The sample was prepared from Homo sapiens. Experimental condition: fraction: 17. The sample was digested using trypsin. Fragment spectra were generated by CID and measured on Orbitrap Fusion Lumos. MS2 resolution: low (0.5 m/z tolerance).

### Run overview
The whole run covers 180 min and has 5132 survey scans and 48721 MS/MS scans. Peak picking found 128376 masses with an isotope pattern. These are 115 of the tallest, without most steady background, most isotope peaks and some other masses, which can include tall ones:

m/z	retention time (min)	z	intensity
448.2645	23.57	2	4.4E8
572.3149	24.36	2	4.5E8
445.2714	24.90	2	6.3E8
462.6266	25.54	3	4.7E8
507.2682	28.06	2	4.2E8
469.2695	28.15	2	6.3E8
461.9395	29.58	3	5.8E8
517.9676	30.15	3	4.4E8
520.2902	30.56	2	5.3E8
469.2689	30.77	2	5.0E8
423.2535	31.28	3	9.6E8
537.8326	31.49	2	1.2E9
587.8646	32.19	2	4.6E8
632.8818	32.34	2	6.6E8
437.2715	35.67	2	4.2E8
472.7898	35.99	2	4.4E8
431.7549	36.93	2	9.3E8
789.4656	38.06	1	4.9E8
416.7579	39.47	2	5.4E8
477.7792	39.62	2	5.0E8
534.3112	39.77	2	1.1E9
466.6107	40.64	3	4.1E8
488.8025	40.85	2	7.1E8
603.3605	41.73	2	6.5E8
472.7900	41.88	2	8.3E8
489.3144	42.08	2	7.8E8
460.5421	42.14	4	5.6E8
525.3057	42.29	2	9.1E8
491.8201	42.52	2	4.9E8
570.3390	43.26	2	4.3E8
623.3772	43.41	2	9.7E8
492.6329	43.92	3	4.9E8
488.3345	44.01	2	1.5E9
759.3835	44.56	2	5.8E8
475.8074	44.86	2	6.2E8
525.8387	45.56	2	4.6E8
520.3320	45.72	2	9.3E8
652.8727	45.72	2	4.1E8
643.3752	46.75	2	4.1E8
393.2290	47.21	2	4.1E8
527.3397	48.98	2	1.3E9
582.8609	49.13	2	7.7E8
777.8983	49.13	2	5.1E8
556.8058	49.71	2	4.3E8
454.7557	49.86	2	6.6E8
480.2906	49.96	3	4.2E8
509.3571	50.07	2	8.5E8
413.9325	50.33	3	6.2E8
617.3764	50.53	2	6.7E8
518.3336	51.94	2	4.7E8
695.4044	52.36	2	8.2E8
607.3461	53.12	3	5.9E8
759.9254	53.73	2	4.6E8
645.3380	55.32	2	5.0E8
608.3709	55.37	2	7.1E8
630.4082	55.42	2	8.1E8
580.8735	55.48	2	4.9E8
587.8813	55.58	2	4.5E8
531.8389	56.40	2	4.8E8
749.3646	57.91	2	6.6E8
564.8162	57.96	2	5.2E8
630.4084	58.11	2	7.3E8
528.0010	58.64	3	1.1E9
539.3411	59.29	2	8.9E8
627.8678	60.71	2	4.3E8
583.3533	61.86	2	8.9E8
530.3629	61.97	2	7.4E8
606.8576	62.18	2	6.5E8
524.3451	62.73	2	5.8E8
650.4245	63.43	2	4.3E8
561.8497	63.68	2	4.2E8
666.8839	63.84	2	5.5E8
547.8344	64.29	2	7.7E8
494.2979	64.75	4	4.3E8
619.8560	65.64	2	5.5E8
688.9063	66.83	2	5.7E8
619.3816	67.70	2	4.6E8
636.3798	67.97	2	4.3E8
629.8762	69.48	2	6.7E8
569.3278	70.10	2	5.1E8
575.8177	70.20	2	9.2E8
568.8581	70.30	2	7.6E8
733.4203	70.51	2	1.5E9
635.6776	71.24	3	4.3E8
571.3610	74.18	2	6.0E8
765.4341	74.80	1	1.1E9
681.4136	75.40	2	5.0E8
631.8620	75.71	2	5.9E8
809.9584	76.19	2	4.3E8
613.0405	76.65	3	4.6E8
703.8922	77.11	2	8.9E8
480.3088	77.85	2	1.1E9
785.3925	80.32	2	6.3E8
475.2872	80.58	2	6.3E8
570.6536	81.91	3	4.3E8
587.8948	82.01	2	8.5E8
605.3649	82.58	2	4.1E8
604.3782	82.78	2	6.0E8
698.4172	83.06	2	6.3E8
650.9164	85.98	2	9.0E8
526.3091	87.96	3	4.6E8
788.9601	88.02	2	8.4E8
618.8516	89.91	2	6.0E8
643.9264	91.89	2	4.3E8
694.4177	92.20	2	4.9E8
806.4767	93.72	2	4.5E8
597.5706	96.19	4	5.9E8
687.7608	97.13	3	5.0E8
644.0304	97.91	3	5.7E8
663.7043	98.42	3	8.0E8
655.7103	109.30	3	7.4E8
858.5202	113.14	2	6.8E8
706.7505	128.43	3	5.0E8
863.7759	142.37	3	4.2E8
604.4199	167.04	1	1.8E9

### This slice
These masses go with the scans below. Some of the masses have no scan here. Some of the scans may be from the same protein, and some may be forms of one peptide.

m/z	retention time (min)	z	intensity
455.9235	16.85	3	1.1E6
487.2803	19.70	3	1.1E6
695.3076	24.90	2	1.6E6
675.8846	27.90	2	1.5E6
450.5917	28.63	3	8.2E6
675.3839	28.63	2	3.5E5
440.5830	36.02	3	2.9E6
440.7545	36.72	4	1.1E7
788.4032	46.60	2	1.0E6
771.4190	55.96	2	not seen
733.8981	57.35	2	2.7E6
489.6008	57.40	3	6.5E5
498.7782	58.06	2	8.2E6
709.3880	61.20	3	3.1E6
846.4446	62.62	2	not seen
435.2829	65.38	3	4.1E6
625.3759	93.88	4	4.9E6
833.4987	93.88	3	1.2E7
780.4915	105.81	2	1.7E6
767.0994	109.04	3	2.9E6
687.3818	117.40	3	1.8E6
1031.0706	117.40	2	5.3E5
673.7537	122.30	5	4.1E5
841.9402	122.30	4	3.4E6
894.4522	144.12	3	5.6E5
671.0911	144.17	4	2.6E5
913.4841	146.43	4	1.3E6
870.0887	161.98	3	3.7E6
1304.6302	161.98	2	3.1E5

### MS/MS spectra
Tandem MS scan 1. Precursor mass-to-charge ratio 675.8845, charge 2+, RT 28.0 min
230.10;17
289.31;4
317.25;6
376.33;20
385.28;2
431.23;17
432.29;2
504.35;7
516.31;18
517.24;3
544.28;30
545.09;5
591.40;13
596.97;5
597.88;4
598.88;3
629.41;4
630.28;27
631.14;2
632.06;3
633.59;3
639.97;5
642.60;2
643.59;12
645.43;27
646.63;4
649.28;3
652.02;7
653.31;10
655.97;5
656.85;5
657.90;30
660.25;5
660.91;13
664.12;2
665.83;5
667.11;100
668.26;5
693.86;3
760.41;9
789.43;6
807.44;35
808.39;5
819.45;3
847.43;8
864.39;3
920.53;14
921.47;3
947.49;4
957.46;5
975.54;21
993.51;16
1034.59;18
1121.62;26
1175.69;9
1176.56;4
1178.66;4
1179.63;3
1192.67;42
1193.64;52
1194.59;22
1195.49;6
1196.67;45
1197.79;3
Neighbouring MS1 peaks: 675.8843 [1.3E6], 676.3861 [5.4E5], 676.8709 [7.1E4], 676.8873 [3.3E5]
Annotated peaks: 376.33 (y1); 504.35 (y2); 591.40 (y3); 807.44 (y5); 920.53 (y6); 1034.59 (y7); 317.25 (b1); 431.23 (b2); 544.28 (b3); 760.41 (b5); 847.43 (b6); 975.54 (b7); 789.43 (y5-H2O); 957.46 (b7-H2O); 289.31 (a1); 516.31 (a3); 645.43 (a4); 819.45 (a6); 947.49 (a7); 667.11 (precursor-H2O++); 432.29 (b2 iso1); 545.09 (b3 iso1); 808.39 (y5 iso1); 921.47 (y6 iso1)
Potential peptides: {"(tmt)-SNLESSQK(tmt)": "secure"}

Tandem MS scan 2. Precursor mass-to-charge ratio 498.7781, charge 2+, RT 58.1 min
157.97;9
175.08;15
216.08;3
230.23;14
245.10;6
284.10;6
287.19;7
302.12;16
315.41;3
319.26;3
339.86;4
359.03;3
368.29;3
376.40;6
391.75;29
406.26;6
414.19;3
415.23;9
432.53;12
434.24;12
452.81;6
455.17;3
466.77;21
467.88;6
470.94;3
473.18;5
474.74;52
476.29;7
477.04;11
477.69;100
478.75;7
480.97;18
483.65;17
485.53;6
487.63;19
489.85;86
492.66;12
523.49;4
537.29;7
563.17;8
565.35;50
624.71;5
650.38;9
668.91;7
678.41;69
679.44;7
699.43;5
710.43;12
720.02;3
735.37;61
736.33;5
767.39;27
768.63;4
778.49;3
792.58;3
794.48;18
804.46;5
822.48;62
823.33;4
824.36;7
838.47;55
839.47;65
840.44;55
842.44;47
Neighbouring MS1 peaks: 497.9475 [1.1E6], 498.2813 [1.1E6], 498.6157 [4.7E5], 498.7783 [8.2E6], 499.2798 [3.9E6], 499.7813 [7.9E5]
Annotated peaks: 175.08 (y1); 319.26 (y3); 710.43 (y6); 287.19 (b1); 434.24 (b2); 565.35 (b3); 678.41 (b4); 735.37 (b5); 822.48 (b6); 245.10 (y2-NH3); 302.12 (y3-NH3); 414.19 (y4-H2O); 415.23 (y4-NH3); 804.46 (b6-H2O); 406.26 (a2); 537.29 (a3); 650.38 (a4); 794.48 (a6); 489.85 (precursor-H2O++); 679.44 (b4 iso1); 736.33 (b5 iso1); 823.33 (b6 iso1)
Potential peptides: {"(tmt)-GFMLGSR": "secure"}

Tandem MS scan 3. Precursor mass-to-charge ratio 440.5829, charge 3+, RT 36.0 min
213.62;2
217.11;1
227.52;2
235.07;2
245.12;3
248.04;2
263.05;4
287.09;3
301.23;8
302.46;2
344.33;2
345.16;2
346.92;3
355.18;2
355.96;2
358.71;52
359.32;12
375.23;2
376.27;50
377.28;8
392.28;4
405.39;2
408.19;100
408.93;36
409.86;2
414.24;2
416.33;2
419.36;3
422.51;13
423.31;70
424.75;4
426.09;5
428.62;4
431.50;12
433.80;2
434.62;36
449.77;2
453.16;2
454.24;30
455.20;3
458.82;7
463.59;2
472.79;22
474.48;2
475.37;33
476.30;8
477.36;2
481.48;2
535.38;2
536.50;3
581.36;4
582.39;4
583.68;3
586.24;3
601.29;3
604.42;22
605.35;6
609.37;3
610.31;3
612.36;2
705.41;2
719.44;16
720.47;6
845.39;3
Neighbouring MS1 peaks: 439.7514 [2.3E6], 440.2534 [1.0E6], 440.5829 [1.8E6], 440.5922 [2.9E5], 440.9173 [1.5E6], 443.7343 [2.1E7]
Annotated peaks: 376.27 (y1); 475.37 (y2); 604.42 (y3); 719.44 (y4); 454.24 (b2); 601.29 (b3); 301.23 (b3++); 358.71 (b4++); 845.39 (b5); 423.31 (b5++); 472.79 (b6++); 434.62 (precursor-H2O+++); 377.28 (y1 iso1); 455.20 (b2 iso1); 476.30 (y2 iso1); 605.35 (y3 iso1); 720.47 (y4 iso1)
Potential peptides: {"(tmt)-SHFDEVK(tmt)": "probable"}

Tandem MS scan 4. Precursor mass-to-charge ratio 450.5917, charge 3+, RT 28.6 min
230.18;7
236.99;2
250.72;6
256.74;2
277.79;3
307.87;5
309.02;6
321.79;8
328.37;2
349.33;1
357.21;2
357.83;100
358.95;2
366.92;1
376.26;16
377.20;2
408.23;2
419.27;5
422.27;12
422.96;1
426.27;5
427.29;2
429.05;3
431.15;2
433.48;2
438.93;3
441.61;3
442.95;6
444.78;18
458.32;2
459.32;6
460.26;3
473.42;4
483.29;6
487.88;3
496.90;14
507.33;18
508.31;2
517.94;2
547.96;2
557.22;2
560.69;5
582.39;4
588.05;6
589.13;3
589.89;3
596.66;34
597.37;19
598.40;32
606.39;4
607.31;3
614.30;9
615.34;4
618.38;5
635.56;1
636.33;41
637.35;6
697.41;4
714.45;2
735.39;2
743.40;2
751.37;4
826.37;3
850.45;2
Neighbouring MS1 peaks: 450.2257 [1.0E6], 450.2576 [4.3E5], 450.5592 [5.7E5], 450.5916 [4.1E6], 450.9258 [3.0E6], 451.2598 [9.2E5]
Annotated peaks: 507.33 (y2); 636.33 (y3); 751.37 (y4); 357.83 (b4++); 422.27 (b5++); 487.88 (b6++); 618.38 (y3-H2O); 483.29 (b2-NH3); 582.39 (b3-NH3); 376.26 (y1 or y4++); 444.78 (precursor-H2O+++); 508.31 (y2 iso1); 637.35 (y3 iso1)
Potential peptides: {"(tmt)-NRVDEMK(tmt)": "secure"}

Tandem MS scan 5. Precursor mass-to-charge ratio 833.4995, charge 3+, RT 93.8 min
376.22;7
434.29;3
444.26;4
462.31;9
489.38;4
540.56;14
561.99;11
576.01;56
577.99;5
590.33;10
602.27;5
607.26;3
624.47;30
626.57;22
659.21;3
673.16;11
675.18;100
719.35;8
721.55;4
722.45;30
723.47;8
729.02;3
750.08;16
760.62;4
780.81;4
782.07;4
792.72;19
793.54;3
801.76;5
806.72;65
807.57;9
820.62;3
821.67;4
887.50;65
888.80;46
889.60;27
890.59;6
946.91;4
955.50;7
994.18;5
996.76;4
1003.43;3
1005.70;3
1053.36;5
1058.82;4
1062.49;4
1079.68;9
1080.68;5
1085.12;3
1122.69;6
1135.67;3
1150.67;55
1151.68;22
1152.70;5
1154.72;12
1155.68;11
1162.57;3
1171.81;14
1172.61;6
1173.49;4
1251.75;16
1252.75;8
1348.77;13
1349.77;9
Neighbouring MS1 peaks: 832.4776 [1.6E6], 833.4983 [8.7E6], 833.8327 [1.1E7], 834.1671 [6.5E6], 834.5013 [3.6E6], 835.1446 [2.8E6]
Annotated peaks: 376.22 (y1); 489.38 (y2); 590.33 (y3); 719.35 (y4); 887.50 (y6); 444.26 (y6++); 1154.72 (y9); 577.99 (y9++); 1251.75 (y10); 626.57 (y10++); 1348.77 (y11); 675.18 (y11++); 888.80 (y13++); 607.26 (b3); 722.45 (b4); 1079.68 (b5); 540.56 (b5++); 1150.67 (b6); 576.01 (b6++); 624.47 (b7++); 673.16 (b8++); 721.55 (b9++); 750.08 (b10++); 806.72 (b11++); 1005.70 (b15++); 1122.69 (a6); 723.47 (b4 iso1); 1080.68 (b5 iso1); 1151.68 (b6 iso1); 1155.68 (y9 iso1); 1252.75 (y10 iso1); 1349.77 (y11 iso1)
Potential peptides: {"(tmt)-TYLDK(tmt)APPPGLPAETIK(tmt)": "secure"}

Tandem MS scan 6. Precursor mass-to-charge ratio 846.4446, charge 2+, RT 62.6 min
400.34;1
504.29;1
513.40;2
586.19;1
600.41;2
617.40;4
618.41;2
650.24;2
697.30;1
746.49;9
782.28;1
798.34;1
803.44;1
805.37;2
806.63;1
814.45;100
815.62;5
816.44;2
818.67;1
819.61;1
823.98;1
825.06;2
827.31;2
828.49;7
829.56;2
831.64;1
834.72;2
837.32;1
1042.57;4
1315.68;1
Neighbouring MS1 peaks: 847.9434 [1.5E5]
Annotated peaks: 1042.57 (y9); 814.45 (y7-H2O); 815.62 (y7-H2O iso1)
Potential peptides: {"(tmt)-M(ox)SGEPIQTVESIR": "probable"}

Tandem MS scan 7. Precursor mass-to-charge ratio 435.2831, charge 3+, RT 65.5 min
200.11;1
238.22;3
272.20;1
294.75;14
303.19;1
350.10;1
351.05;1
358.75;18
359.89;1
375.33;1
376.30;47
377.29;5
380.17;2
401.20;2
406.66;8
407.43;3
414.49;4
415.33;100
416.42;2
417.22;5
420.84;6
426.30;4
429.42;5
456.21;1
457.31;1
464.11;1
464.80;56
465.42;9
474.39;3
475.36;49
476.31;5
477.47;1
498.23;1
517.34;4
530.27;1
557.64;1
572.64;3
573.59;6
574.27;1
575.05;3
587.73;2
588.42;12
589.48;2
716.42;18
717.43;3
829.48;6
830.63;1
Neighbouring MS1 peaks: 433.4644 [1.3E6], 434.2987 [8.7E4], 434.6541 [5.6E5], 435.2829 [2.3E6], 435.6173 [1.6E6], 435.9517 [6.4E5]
Annotated peaks: 376.30 (y1); 475.36 (y2); 238.22 (y2++); 588.42 (y3); 294.75 (y3++); 377.29 (b1); 474.39 (b2); 716.42 (b4); 358.75 (b4++); 829.48 (b5); 415.33 (b5++); 464.80 (b6++ or y6++); 429.42 (precursor-H2O+++); 476.31 (y2 iso1); 589.48 (y3 iso1)
Potential peptides: {"(tmt)-FPLELVK(tmt)": "secure"}

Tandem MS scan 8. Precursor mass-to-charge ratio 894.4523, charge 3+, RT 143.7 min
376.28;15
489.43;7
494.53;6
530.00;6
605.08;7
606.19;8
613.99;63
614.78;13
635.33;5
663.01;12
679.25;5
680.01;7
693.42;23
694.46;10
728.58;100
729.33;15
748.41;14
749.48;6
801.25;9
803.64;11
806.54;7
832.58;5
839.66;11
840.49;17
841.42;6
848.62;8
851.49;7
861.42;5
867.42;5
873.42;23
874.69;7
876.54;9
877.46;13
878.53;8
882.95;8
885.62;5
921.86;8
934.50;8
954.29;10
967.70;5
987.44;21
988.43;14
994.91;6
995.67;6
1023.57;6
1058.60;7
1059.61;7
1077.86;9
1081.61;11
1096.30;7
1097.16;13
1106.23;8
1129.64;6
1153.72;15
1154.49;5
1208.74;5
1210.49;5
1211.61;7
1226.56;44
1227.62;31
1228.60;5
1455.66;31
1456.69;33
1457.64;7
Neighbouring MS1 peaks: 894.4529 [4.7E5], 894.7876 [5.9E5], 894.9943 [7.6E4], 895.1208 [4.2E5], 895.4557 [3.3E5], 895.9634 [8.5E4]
Annotated peaks: 376.28 (y1); 489.43 (y2); 693.42 (y4); 840.49 (y5); 987.44 (y6); 1058.60 (y7); 1129.64 (y8); 1226.56 (y9); 613.99 (y9++); 679.25 (y10++); 801.25 (y12++); 874.69 (y13++); 967.70 (y15++); 635.33 (b3); 748.41 (b4); 877.46 (b5); 934.50 (b6); 1081.61 (b7); 1210.49 (b8); 663.01 (b9++); 1455.66 (b10); 728.58 (b10++); 921.86 (b14++); 994.91 (b15++); 1023.57 (b16++); 1097.16 (b17++); 803.64 (b12-H2O++); 1153.72 (b18++ or y18-NH3++); 694.46 (y4 iso1); 749.48 (b4 iso1); 841.42 (y5 iso1); 878.53 (b5 iso1); 988.43 (y6 iso1); 1227.62 (y9 iso1); 1456.69 (b10 iso1)
Potential peptides: {"(tmt)-EYIIEGFENMPAAFM(ox)GM(ox)LK(tmt)": "secure"}

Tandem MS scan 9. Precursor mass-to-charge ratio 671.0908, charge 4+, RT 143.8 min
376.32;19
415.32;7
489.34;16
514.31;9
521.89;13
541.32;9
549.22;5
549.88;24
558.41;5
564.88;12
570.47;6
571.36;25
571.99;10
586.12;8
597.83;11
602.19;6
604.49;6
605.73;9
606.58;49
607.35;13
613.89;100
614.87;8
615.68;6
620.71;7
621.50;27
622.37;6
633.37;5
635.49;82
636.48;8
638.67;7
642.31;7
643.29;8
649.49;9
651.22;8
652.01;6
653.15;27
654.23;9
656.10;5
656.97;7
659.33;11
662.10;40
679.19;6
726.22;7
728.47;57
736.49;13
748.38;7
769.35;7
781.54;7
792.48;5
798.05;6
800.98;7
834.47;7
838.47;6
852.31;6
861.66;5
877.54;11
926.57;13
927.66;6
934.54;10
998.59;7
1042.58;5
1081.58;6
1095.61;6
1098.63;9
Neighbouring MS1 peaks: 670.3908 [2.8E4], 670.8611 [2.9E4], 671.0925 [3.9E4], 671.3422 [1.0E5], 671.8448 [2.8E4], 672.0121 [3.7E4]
Same neutral mass as scan 8, at another charge and at about the same time. The peaks in common include scan 8's b5, b6, b7, b10++, y1, y2, y9++ and y12++.
Annotated peaks: 376.32 (y1); 489.34 (y2); 613.89 (y9++); 736.49 (y11++); 800.98 (y12++); 635.49 (b3); 877.54 (b5); 934.54 (b6); 1081.58 (b7); 541.32 (b7++); 728.47 (b10++)
Potential peptides: {"(tmt)-EYIIEGFENMPAAFM(ox)GM(ox)LK(tmt)": "probable"}

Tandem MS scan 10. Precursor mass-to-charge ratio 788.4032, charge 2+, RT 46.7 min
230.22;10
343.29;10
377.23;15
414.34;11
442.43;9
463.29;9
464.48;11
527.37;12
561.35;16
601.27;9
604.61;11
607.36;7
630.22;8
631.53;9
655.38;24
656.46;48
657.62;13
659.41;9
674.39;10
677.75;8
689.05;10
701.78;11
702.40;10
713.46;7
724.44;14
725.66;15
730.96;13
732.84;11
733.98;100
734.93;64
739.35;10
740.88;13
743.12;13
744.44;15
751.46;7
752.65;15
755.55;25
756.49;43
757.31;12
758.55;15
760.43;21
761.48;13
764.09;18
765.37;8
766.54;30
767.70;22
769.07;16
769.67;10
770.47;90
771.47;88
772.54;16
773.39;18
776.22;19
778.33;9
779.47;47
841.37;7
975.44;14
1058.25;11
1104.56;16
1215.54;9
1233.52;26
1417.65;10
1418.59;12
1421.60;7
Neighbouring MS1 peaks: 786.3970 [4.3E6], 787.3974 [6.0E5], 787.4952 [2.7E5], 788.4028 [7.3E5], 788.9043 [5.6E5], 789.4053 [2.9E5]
Annotated peaks: 743.12 (y7); 975.44 (y9); 1104.56 (y10); 601.27 (b3); 702.40 (b4); 674.39 (a4); 343.29 (b1 or y3); 1215.54 (b9-H2O or y11-H2O); 1233.52 (y11 or b9); 779.47 (precursor-H2O++)
Potential peptides: {"(tmt)-IEETMNQASPAR": "probable"}

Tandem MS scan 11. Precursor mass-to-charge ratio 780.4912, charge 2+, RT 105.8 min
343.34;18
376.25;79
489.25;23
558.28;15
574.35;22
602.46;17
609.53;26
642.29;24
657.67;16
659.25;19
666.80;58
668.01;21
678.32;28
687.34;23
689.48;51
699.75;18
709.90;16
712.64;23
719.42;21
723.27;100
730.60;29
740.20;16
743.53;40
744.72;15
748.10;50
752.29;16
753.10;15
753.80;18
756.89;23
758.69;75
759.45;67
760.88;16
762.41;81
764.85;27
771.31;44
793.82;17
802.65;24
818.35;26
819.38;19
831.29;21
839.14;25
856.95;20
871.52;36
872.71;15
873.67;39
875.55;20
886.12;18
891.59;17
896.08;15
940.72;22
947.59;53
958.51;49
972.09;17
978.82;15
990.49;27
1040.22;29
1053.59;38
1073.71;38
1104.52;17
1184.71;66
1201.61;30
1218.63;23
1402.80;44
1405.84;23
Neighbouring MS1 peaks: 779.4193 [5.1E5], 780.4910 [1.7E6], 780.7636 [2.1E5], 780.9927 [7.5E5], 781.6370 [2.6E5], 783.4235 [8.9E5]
Annotated peaks: 376.25 (y1); 489.25 (y2); 602.46 (y3); 689.48 (y4); 802.65 (y5); 873.67 (y6); 1073.71 (y8); 1201.61 (y9); 574.35 (b3); 687.34 (b4); 871.52 (b6); 958.51 (b7); 1184.71 (b9); 1053.59 (b8-H2O); 771.31 (precursor-H2O++); 872.71 (b6 iso1)
Potential peptides: {"(tmt)-EQSLALSILK(tmt)": "secure"}

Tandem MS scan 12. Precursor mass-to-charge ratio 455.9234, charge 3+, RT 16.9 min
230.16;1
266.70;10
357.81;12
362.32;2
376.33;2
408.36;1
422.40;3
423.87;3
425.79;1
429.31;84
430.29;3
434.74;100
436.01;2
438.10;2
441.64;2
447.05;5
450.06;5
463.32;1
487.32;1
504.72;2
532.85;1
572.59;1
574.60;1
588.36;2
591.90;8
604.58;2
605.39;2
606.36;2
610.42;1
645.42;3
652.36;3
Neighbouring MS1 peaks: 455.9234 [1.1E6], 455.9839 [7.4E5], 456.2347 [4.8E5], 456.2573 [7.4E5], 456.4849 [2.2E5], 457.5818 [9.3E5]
Against scan 4, this peptide measures about 16.00 Da heavier. Shared peaks include that scan's b4++ and b5++. Shifted by that mass: scan 4's y3 to 652.36.
Annotated peaks: 652.36 (y3); 357.81 (b4++); 422.40 (b5++); 450.06 (precursor-H2O+++)
Potential peptides: {"(tmt)-NRVDEM(ox)K(tmt)": "probable"}

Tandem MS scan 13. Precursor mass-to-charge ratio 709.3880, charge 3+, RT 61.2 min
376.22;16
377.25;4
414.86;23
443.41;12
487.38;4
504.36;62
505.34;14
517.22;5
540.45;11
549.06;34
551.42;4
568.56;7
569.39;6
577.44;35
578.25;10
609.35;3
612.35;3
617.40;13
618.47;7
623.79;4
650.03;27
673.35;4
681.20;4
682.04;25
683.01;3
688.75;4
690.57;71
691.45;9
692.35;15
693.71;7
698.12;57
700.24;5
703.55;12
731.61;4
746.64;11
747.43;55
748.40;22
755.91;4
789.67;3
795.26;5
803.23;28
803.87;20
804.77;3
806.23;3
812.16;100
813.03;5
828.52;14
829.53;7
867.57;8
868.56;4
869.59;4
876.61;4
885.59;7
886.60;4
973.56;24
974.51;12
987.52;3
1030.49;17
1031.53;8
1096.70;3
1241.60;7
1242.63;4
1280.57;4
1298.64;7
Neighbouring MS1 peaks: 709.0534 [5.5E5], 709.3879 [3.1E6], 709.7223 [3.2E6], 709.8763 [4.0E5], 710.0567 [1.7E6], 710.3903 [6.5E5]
Annotated peaks: 504.36 (y2); 617.40 (y3); 731.61 (y4); 828.52 (y5); 414.86 (y5++); 885.59 (y6); 443.41 (y6++); 1096.70 (y8); 549.06 (y8++); 577.44 (y9++); 690.57 (y11++); 517.22 (b3); 747.43 (b5); 973.56 (b7); 1030.49 (b8); 1241.60 (b10); 1298.64 (b11); 650.03 (b11++); 698.12 (b12++); 812.16 (b14++); 612.35 (b10-H2O++); 376.22 (y1 or a2); 746.64 (b13-H2O++ or y12-NH3++); 703.55 (precursor-H2O+++); 505.34 (y2 iso1); 748.40 (b5 iso1); 829.53 (y5 iso1); 886.60 (y6 iso1); 974.51 (b7 iso1); 1031.53 (b8 iso1); 1242.63 (b10 iso1)
Potential peptides: {"(tmt)-SSITEPEGPNGPNIQK(tmt)": "secure"}

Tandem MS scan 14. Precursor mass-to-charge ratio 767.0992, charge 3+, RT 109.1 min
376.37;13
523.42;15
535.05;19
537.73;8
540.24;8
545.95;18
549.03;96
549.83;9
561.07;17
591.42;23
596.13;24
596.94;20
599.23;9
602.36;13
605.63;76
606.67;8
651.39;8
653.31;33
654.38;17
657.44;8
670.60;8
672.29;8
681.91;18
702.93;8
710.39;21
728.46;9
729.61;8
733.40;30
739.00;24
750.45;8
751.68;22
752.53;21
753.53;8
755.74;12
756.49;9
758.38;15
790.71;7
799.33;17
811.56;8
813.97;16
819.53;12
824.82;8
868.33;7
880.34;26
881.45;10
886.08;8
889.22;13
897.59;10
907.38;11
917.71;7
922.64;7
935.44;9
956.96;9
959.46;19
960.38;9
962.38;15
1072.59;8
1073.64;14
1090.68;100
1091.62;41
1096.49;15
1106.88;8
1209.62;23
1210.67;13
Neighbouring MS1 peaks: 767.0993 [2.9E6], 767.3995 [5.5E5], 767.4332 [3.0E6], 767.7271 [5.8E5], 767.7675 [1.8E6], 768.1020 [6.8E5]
Annotated peaks: 376.37 (y1); 523.42 (y2); 651.39 (y3); 1090.68 (y7); 545.95 (y7++); 602.36 (y8++); 733.40 (b4); 959.46 (b6); 1096.49 (b7); 549.03 (b7++); 1209.62 (b8); 605.63 (b8++); 710.39 (b10++); 889.22 (b13++); 1073.64 (y7-NH3); 960.38 (b6 iso1); 1091.62 (y7 iso1); 1210.67 (b8 iso1)
Potential peptides: {"(tmt)-DLFQPEHLPLQTQFK(tmt)": "secure"}

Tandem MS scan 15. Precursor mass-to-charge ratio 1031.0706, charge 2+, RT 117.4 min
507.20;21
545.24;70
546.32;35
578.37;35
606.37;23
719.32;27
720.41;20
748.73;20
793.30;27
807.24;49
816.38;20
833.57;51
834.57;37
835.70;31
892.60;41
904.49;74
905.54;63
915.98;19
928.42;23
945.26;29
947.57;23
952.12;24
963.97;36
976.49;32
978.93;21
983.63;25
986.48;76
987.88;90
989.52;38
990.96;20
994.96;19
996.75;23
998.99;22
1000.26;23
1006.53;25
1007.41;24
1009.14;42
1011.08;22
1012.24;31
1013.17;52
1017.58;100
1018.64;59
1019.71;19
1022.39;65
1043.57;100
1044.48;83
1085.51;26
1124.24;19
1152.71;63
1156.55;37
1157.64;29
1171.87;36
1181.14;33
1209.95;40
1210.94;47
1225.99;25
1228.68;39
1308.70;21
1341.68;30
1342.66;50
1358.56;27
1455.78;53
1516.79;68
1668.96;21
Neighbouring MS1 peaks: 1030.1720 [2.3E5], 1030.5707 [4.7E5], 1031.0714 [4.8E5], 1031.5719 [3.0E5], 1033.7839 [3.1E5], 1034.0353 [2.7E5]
Annotated peaks: 545.24 (y5); 947.57 (y9); 1044.48 (y10); 1157.64 (y11); 1228.68 (y12); 1342.66 (y13); 1455.78 (y14); 1668.96 (y16); 507.20 (b2); 606.37 (b3); 719.32 (b4); 833.57 (b5); 904.49 (b6); 1017.58 (b7); 1516.79 (b12); 816.38 (b5-NH3); 578.37 (a3); 1022.39 (precursor-H2O++); 1018.64 (b7 iso1)
Potential peptides: {"(tmt)-YNVINALPN(deam)TADSLIGR": "favoured", "(tmt)-YNVINALPNTADSLIGR as its M+1 isotope": "outside chance"}

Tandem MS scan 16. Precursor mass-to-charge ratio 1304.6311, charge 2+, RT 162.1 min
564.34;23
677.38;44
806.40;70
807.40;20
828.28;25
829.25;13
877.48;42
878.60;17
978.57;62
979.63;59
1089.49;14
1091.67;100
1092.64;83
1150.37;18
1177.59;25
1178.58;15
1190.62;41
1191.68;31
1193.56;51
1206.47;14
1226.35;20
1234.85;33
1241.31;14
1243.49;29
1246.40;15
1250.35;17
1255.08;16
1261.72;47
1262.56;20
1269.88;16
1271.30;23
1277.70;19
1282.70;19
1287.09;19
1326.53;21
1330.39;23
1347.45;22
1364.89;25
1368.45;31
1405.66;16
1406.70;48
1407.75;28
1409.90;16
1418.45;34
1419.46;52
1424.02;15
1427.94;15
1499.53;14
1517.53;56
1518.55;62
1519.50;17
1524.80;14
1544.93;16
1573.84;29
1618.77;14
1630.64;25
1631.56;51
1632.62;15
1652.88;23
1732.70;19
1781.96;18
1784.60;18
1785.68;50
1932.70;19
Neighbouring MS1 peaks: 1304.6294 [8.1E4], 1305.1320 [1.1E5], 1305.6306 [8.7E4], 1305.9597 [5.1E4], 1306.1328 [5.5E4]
Annotated peaks: 564.34 (y3); 677.38 (y4); 806.40 (y5); 877.48 (y6); 978.57 (y7); 1091.67 (y8); 1190.62 (y9); 1261.72 (y10); 828.28 (b7); 1347.45 (b11); 1418.45 (b12); 1517.53 (b13); 1630.64 (b14); 1330.39 (b11-NH3); 1499.53 (b13-H2O); 1785.68 (b16-NH3); 807.40 (y5 iso1); 829.25 (b7 iso1); 878.60 (y6 iso1); 1092.64 (y8 iso1); 1191.68 (y9 iso1); 1262.56 (y10 iso1); 1518.55 (b13 iso1)
Potential peptides: {"(ac)-SSDFEGYEQDFAVLTAEITSK(tmt)": "probable"}

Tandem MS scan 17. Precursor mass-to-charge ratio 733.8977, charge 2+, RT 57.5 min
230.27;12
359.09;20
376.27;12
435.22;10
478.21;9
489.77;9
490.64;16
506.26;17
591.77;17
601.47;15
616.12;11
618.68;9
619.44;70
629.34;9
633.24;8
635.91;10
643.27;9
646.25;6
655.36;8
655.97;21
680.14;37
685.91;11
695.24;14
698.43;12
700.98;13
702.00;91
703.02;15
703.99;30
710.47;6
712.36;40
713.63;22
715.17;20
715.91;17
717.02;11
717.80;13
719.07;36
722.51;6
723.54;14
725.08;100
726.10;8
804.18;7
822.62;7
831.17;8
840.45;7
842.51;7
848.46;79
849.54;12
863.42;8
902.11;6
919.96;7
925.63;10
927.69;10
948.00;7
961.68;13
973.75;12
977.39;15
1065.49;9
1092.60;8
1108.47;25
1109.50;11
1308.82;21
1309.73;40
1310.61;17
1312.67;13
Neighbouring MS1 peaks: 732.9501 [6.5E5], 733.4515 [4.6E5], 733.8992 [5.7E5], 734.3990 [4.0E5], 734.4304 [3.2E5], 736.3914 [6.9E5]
Annotated peaks: 376.27 (y1); 848.46 (y5); 961.68 (y6); 1108.47 (y7); 506.26 (b2); 977.39 (b6); 478.21 (a2); 601.47 (b3-H2O or y3-H2O); 619.44 (y3 or b3); 725.08 (precursor-H2O++); 849.54 (y5 iso1); 1109.50 (y7 iso1)
Potential peptides: {"(tmt)-EFLNDENK(tmt)": "secure"}

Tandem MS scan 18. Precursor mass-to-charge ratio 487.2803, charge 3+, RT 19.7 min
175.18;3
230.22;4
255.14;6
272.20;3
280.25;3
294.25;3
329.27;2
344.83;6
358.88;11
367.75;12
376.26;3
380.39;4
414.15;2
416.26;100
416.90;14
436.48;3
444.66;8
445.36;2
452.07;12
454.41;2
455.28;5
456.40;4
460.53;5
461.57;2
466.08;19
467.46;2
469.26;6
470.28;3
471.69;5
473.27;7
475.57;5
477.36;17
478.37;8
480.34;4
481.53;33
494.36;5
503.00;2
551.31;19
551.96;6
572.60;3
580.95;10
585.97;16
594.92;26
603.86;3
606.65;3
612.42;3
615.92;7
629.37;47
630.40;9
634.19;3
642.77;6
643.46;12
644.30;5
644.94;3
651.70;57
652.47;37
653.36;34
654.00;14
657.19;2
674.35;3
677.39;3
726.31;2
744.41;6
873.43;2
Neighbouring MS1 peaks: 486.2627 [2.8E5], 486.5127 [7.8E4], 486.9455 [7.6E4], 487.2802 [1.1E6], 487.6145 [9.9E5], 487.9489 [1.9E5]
Annotated peaks: 175.18 (y1); 272.20 (y2); 473.27 (y4); 629.37 (y6); 744.41 (y7); 873.43 (y8); 358.88 (b2++); 416.26 (b3++); 444.66 (b4++); 494.36 (b5++); 551.31 (b6++); 594.92 (b7++); 643.46 (b8++); 585.97 (b7-H2O++); 481.53 (precursor-H2O+++); 630.40 (y6 iso1)
Potential peptides: {"(tmt)-K(tmt)EN(deam)GVNSPR": "secure"}

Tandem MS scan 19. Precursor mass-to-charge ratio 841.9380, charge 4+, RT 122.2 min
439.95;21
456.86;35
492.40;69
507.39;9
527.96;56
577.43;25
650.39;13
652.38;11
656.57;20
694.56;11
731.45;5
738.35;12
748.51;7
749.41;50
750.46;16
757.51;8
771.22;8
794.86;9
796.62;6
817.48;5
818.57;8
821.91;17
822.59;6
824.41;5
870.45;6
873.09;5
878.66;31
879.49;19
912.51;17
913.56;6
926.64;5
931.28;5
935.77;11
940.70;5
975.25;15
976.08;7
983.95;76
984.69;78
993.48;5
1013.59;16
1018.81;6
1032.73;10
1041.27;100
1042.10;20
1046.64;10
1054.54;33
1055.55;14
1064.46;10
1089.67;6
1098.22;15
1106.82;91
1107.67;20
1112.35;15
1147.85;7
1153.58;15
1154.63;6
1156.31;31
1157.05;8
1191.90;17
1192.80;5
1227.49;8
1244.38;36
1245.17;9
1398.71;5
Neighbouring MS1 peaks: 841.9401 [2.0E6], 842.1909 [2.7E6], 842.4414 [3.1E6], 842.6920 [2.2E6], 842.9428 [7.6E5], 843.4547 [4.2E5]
Annotated peaks: 652.38 (y5); 878.66 (y7); 439.95 (y7++); 993.48 (y8); 757.51 (y10++); 821.91 (y11++); 935.77 (y13++); 983.95 (y14++); 656.57 (y14+++); 1041.27 (y15++); 694.56 (y15+++); 1106.82 (y16++); 738.35 (y16+++); 1156.31 (y17++); 771.22 (y17+++); 1191.90 (y18++); 794.86 (y18+++); 818.57 (y19+++); 650.39 (b4); 749.41 (b5); 912.51 (b6); 456.86 (b6++); 492.40 (b7++); 1054.54 (b8); 527.96 (b8++); 1153.58 (b9); 577.43 (b9++); 1398.71 (b11); 1244.38 (b18++); 1064.46 (b24+++); 975.25 (y14-H2O++); 731.45 (b5-H2O); 750.46 (b5 iso1); 879.49 (y7 iso1); 913.56 (b6 iso1); 1055.55 (b8 iso1); 1154.63 (b9 iso1)
Potential peptides: {"(tmt)-AYGEVYAAVMNPINEYK(tmt)DPENILHR": "secure"}

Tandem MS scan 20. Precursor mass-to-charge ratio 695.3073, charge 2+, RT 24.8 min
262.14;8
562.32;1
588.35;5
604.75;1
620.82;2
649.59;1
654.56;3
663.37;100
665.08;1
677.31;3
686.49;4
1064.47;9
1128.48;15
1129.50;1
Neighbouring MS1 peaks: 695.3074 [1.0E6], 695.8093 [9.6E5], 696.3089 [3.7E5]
Annotated peaks: 262.14 (y2); 562.32 (b3); 1128.48 (b8); 686.49 (precursor-H2O++); 1129.50 (b8 iso1)
Potential peptides: {"(tmt)-NFASC(cam)M(ox)GDSR": "probable"}

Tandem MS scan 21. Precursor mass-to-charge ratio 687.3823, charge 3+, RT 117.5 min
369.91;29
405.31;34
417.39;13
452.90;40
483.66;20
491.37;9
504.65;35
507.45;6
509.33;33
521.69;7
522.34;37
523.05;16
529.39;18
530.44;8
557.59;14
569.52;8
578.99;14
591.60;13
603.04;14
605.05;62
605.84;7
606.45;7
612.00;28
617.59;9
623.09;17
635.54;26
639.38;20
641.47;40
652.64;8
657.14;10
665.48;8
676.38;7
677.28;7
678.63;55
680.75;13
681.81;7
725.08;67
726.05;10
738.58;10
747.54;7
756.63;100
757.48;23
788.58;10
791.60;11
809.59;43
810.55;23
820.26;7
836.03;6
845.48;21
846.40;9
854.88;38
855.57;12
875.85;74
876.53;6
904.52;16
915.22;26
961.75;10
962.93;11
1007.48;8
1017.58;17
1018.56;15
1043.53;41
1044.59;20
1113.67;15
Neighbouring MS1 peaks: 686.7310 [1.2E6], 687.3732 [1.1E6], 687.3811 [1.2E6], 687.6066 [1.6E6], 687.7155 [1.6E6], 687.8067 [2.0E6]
Annotated peaks: 1043.53 (y10); 522.34 (y10++); 578.99 (y11++); 507.45 (b2); 904.52 (b6); 1017.58 (b7); 665.48 (b10++); 915.22 (b15++); 876.53 (a6); 1044.59 (y10 iso1)
Potential peptides: {"(tmt)-YNVINALPNTADSLIGR": "probable"}

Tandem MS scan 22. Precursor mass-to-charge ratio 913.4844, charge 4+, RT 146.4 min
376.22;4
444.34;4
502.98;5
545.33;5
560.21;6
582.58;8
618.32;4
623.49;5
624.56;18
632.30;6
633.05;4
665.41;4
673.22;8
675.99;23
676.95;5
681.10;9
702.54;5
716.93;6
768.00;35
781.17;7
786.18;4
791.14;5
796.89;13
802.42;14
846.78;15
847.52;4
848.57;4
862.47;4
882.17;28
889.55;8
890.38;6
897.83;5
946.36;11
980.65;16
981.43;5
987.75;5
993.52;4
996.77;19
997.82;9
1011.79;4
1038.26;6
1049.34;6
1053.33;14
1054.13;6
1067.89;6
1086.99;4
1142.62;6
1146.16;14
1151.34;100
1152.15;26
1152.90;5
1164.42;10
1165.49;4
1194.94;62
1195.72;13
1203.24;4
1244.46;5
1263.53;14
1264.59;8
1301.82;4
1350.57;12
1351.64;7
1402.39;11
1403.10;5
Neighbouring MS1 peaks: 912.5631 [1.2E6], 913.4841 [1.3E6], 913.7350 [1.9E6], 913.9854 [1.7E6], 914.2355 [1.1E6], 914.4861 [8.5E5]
Annotated peaks: 376.22 (y1); 624.56 (y8++); 681.10 (y9++); 882.17 (y13++); 946.36 (y14++); 996.77 (y15++); 1053.33 (y16++); 1151.34 (y18++); 768.00 (y18+++); 1194.94 (y19++); 796.89 (y19+++); 1301.82 (y21++); 444.34 (b2); 545.33 (b3); 673.22 (b4); 802.42 (b5); 889.55 (b6); 1049.34 (b7); 1164.42 (b8); 1263.53 (b9); 1350.57 (b10); 675.99 (b10++); 980.65 (b16++); 1146.16 (b19++); 1402.39 (b23++); 1165.49 (b8 iso1); 1264.59 (b9 iso1); 1351.64 (b10 iso1)
Potential peptides: {"(tmt)-TLTQESC(cam)DVSPVLTQAMEALQDRPVLYK(tmt)": "secure"}

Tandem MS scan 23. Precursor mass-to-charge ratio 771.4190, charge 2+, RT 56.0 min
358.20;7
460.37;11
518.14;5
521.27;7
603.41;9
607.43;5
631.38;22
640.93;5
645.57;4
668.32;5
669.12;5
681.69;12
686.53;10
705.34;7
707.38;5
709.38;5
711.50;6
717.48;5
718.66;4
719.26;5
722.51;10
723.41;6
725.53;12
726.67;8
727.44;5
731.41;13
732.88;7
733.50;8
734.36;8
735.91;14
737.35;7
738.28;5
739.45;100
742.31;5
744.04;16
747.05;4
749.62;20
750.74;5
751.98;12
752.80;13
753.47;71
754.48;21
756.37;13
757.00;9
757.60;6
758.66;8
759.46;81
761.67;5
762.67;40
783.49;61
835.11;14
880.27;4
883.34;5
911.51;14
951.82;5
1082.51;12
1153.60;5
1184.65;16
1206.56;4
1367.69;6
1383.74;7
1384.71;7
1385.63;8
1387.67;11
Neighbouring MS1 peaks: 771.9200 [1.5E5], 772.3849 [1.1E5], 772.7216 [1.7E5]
Annotated peaks: 460.37 (y4); 686.53 (y6); 783.49 (y7); 911.51 (y8); 1184.65 (y10); 358.20 (b1); 631.38 (b3); 759.46 (b4); 1082.51 (b7); 1153.60 (b8); 1367.69 (b10); 668.32 (y6-H2O); 742.31 (b4-NH3); 603.41 (a3); 731.41 (a4); 762.67 (precursor-H2O++)
Potential peptides: {"(tmt)-QC(cam)LQPPEATLR": "secure"}

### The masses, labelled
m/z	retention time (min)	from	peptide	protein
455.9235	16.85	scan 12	(tmt)-NRVDEM(ox)K(tmt)	DUSP12
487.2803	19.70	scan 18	(tmt)-K(tmt)EN(deam)GVNSPR	TP53BP2
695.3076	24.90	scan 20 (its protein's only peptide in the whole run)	(tmt)-NFASC(cam)M(ox)GDSR	IVNS1ABP (rests on one peptide)
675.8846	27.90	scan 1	(tmt)-SNLESSQK(tmt)	ATM
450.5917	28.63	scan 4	(tmt)-NRVDEMK(tmt)	DUSP12
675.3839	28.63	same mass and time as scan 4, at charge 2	(tmt)-NRVDEMK(tmt)	DUSP12
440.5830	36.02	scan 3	(tmt)-SHFDEVK(tmt)	ATM
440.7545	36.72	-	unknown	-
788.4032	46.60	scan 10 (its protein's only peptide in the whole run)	(tmt)-IEETMNQASPAR	CADPS2 (rests on one peptide)
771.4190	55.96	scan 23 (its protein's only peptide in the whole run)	(tmt)-QC(cam)LQPPEATLR	NAGPA (rests on one peptide)
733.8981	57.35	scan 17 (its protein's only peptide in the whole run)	(tmt)-EFLNDENK(tmt)	FMNL3 (rests on one peptide)
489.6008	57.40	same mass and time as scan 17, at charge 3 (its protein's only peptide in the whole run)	(tmt)-EFLNDENK(tmt)	FMNL3 (rests on one peptide)
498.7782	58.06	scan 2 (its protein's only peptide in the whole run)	(tmt)-GFMLGSR	ANTXR2 (rests on one peptide)
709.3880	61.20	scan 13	(tmt)-SSITEPEGPNGPNIQK(tmt)	TP53BP2
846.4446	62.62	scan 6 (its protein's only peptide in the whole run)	(tmt)-M(ox)SGEPIQTVESIR	RPRD2 (rests on one peptide)
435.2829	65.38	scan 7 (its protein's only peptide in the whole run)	(tmt)-FPLELVK(tmt)	AMIGO1 (rests on one peptide)
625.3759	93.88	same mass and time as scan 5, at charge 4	(tmt)-TYLDK(tmt)APPPGLPAETIK(tmt)	CDK4
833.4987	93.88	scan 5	(tmt)-TYLDK(tmt)APPPGLPAETIK(tmt)	CDK4
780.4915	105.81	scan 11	(tmt)-EQSLALSILK(tmt)	ATM
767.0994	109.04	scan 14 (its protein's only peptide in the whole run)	(tmt)-DLFQPEHLPLQTQFK(tmt)	NECTIN3 (rests on one peptide)
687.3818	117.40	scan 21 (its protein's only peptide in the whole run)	(tmt)-YNVINALPNTADSLIGR	FAM135A (rests on one peptide)
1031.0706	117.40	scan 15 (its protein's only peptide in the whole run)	(tmt)-YNVINALPN(deam)TADSLIGR (uncertain)	FAM135A (rests on one peptide)
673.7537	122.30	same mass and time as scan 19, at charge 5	(tmt)-AYGEVYAAVMNPINEYK(tmt)DPENILHR	COG6
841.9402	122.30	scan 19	(tmt)-AYGEVYAAVMNPINEYK(tmt)DPENILHR	COG6
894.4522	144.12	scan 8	(tmt)-EYIIEGFENMPAAFM(ox)GM(ox)LK(tmt)	PTGR1
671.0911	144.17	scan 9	(tmt)-EYIIEGFENMPAAFM(ox)GM(ox)LK(tmt)	PTGR1
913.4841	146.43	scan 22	(tmt)-TLTQESC(cam)DVSPVLTQAMEALQDRPVLYK(tmt)	COG6
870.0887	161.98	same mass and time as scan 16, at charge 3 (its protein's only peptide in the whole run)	(ac)-SSDFEGYEQDFAVLTAEITSK(tmt)	VTI1A (rests on one peptide)
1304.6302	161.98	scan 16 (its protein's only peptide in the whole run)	(ac)-SSDFEGYEQDFAVLTAEITSK(tmt)	VTI1A (rests on one peptide)

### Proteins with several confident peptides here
- Scans 1, 3 and 11: 3 peptides of Serine-protein kinase ATM (ATM, Q13315). These scans cover residues 470-477, 1263-1269 and 2304-2313 of its 3056 residues.
- Scans 13 and 18: 2 peptides of Apoptosis-stimulating of p53 protein 2 (TP53BP2, Q13625). These scans cover residues 115-123 and 736-751 of its 1128 residues.
- Scans 19 and 22: 2 peptides of Conserved oligomeric Golgi complex subunit 6 (COG6, Q9Y2V7). These scans cover residues 236-263 and 623-647 of its 657 residues.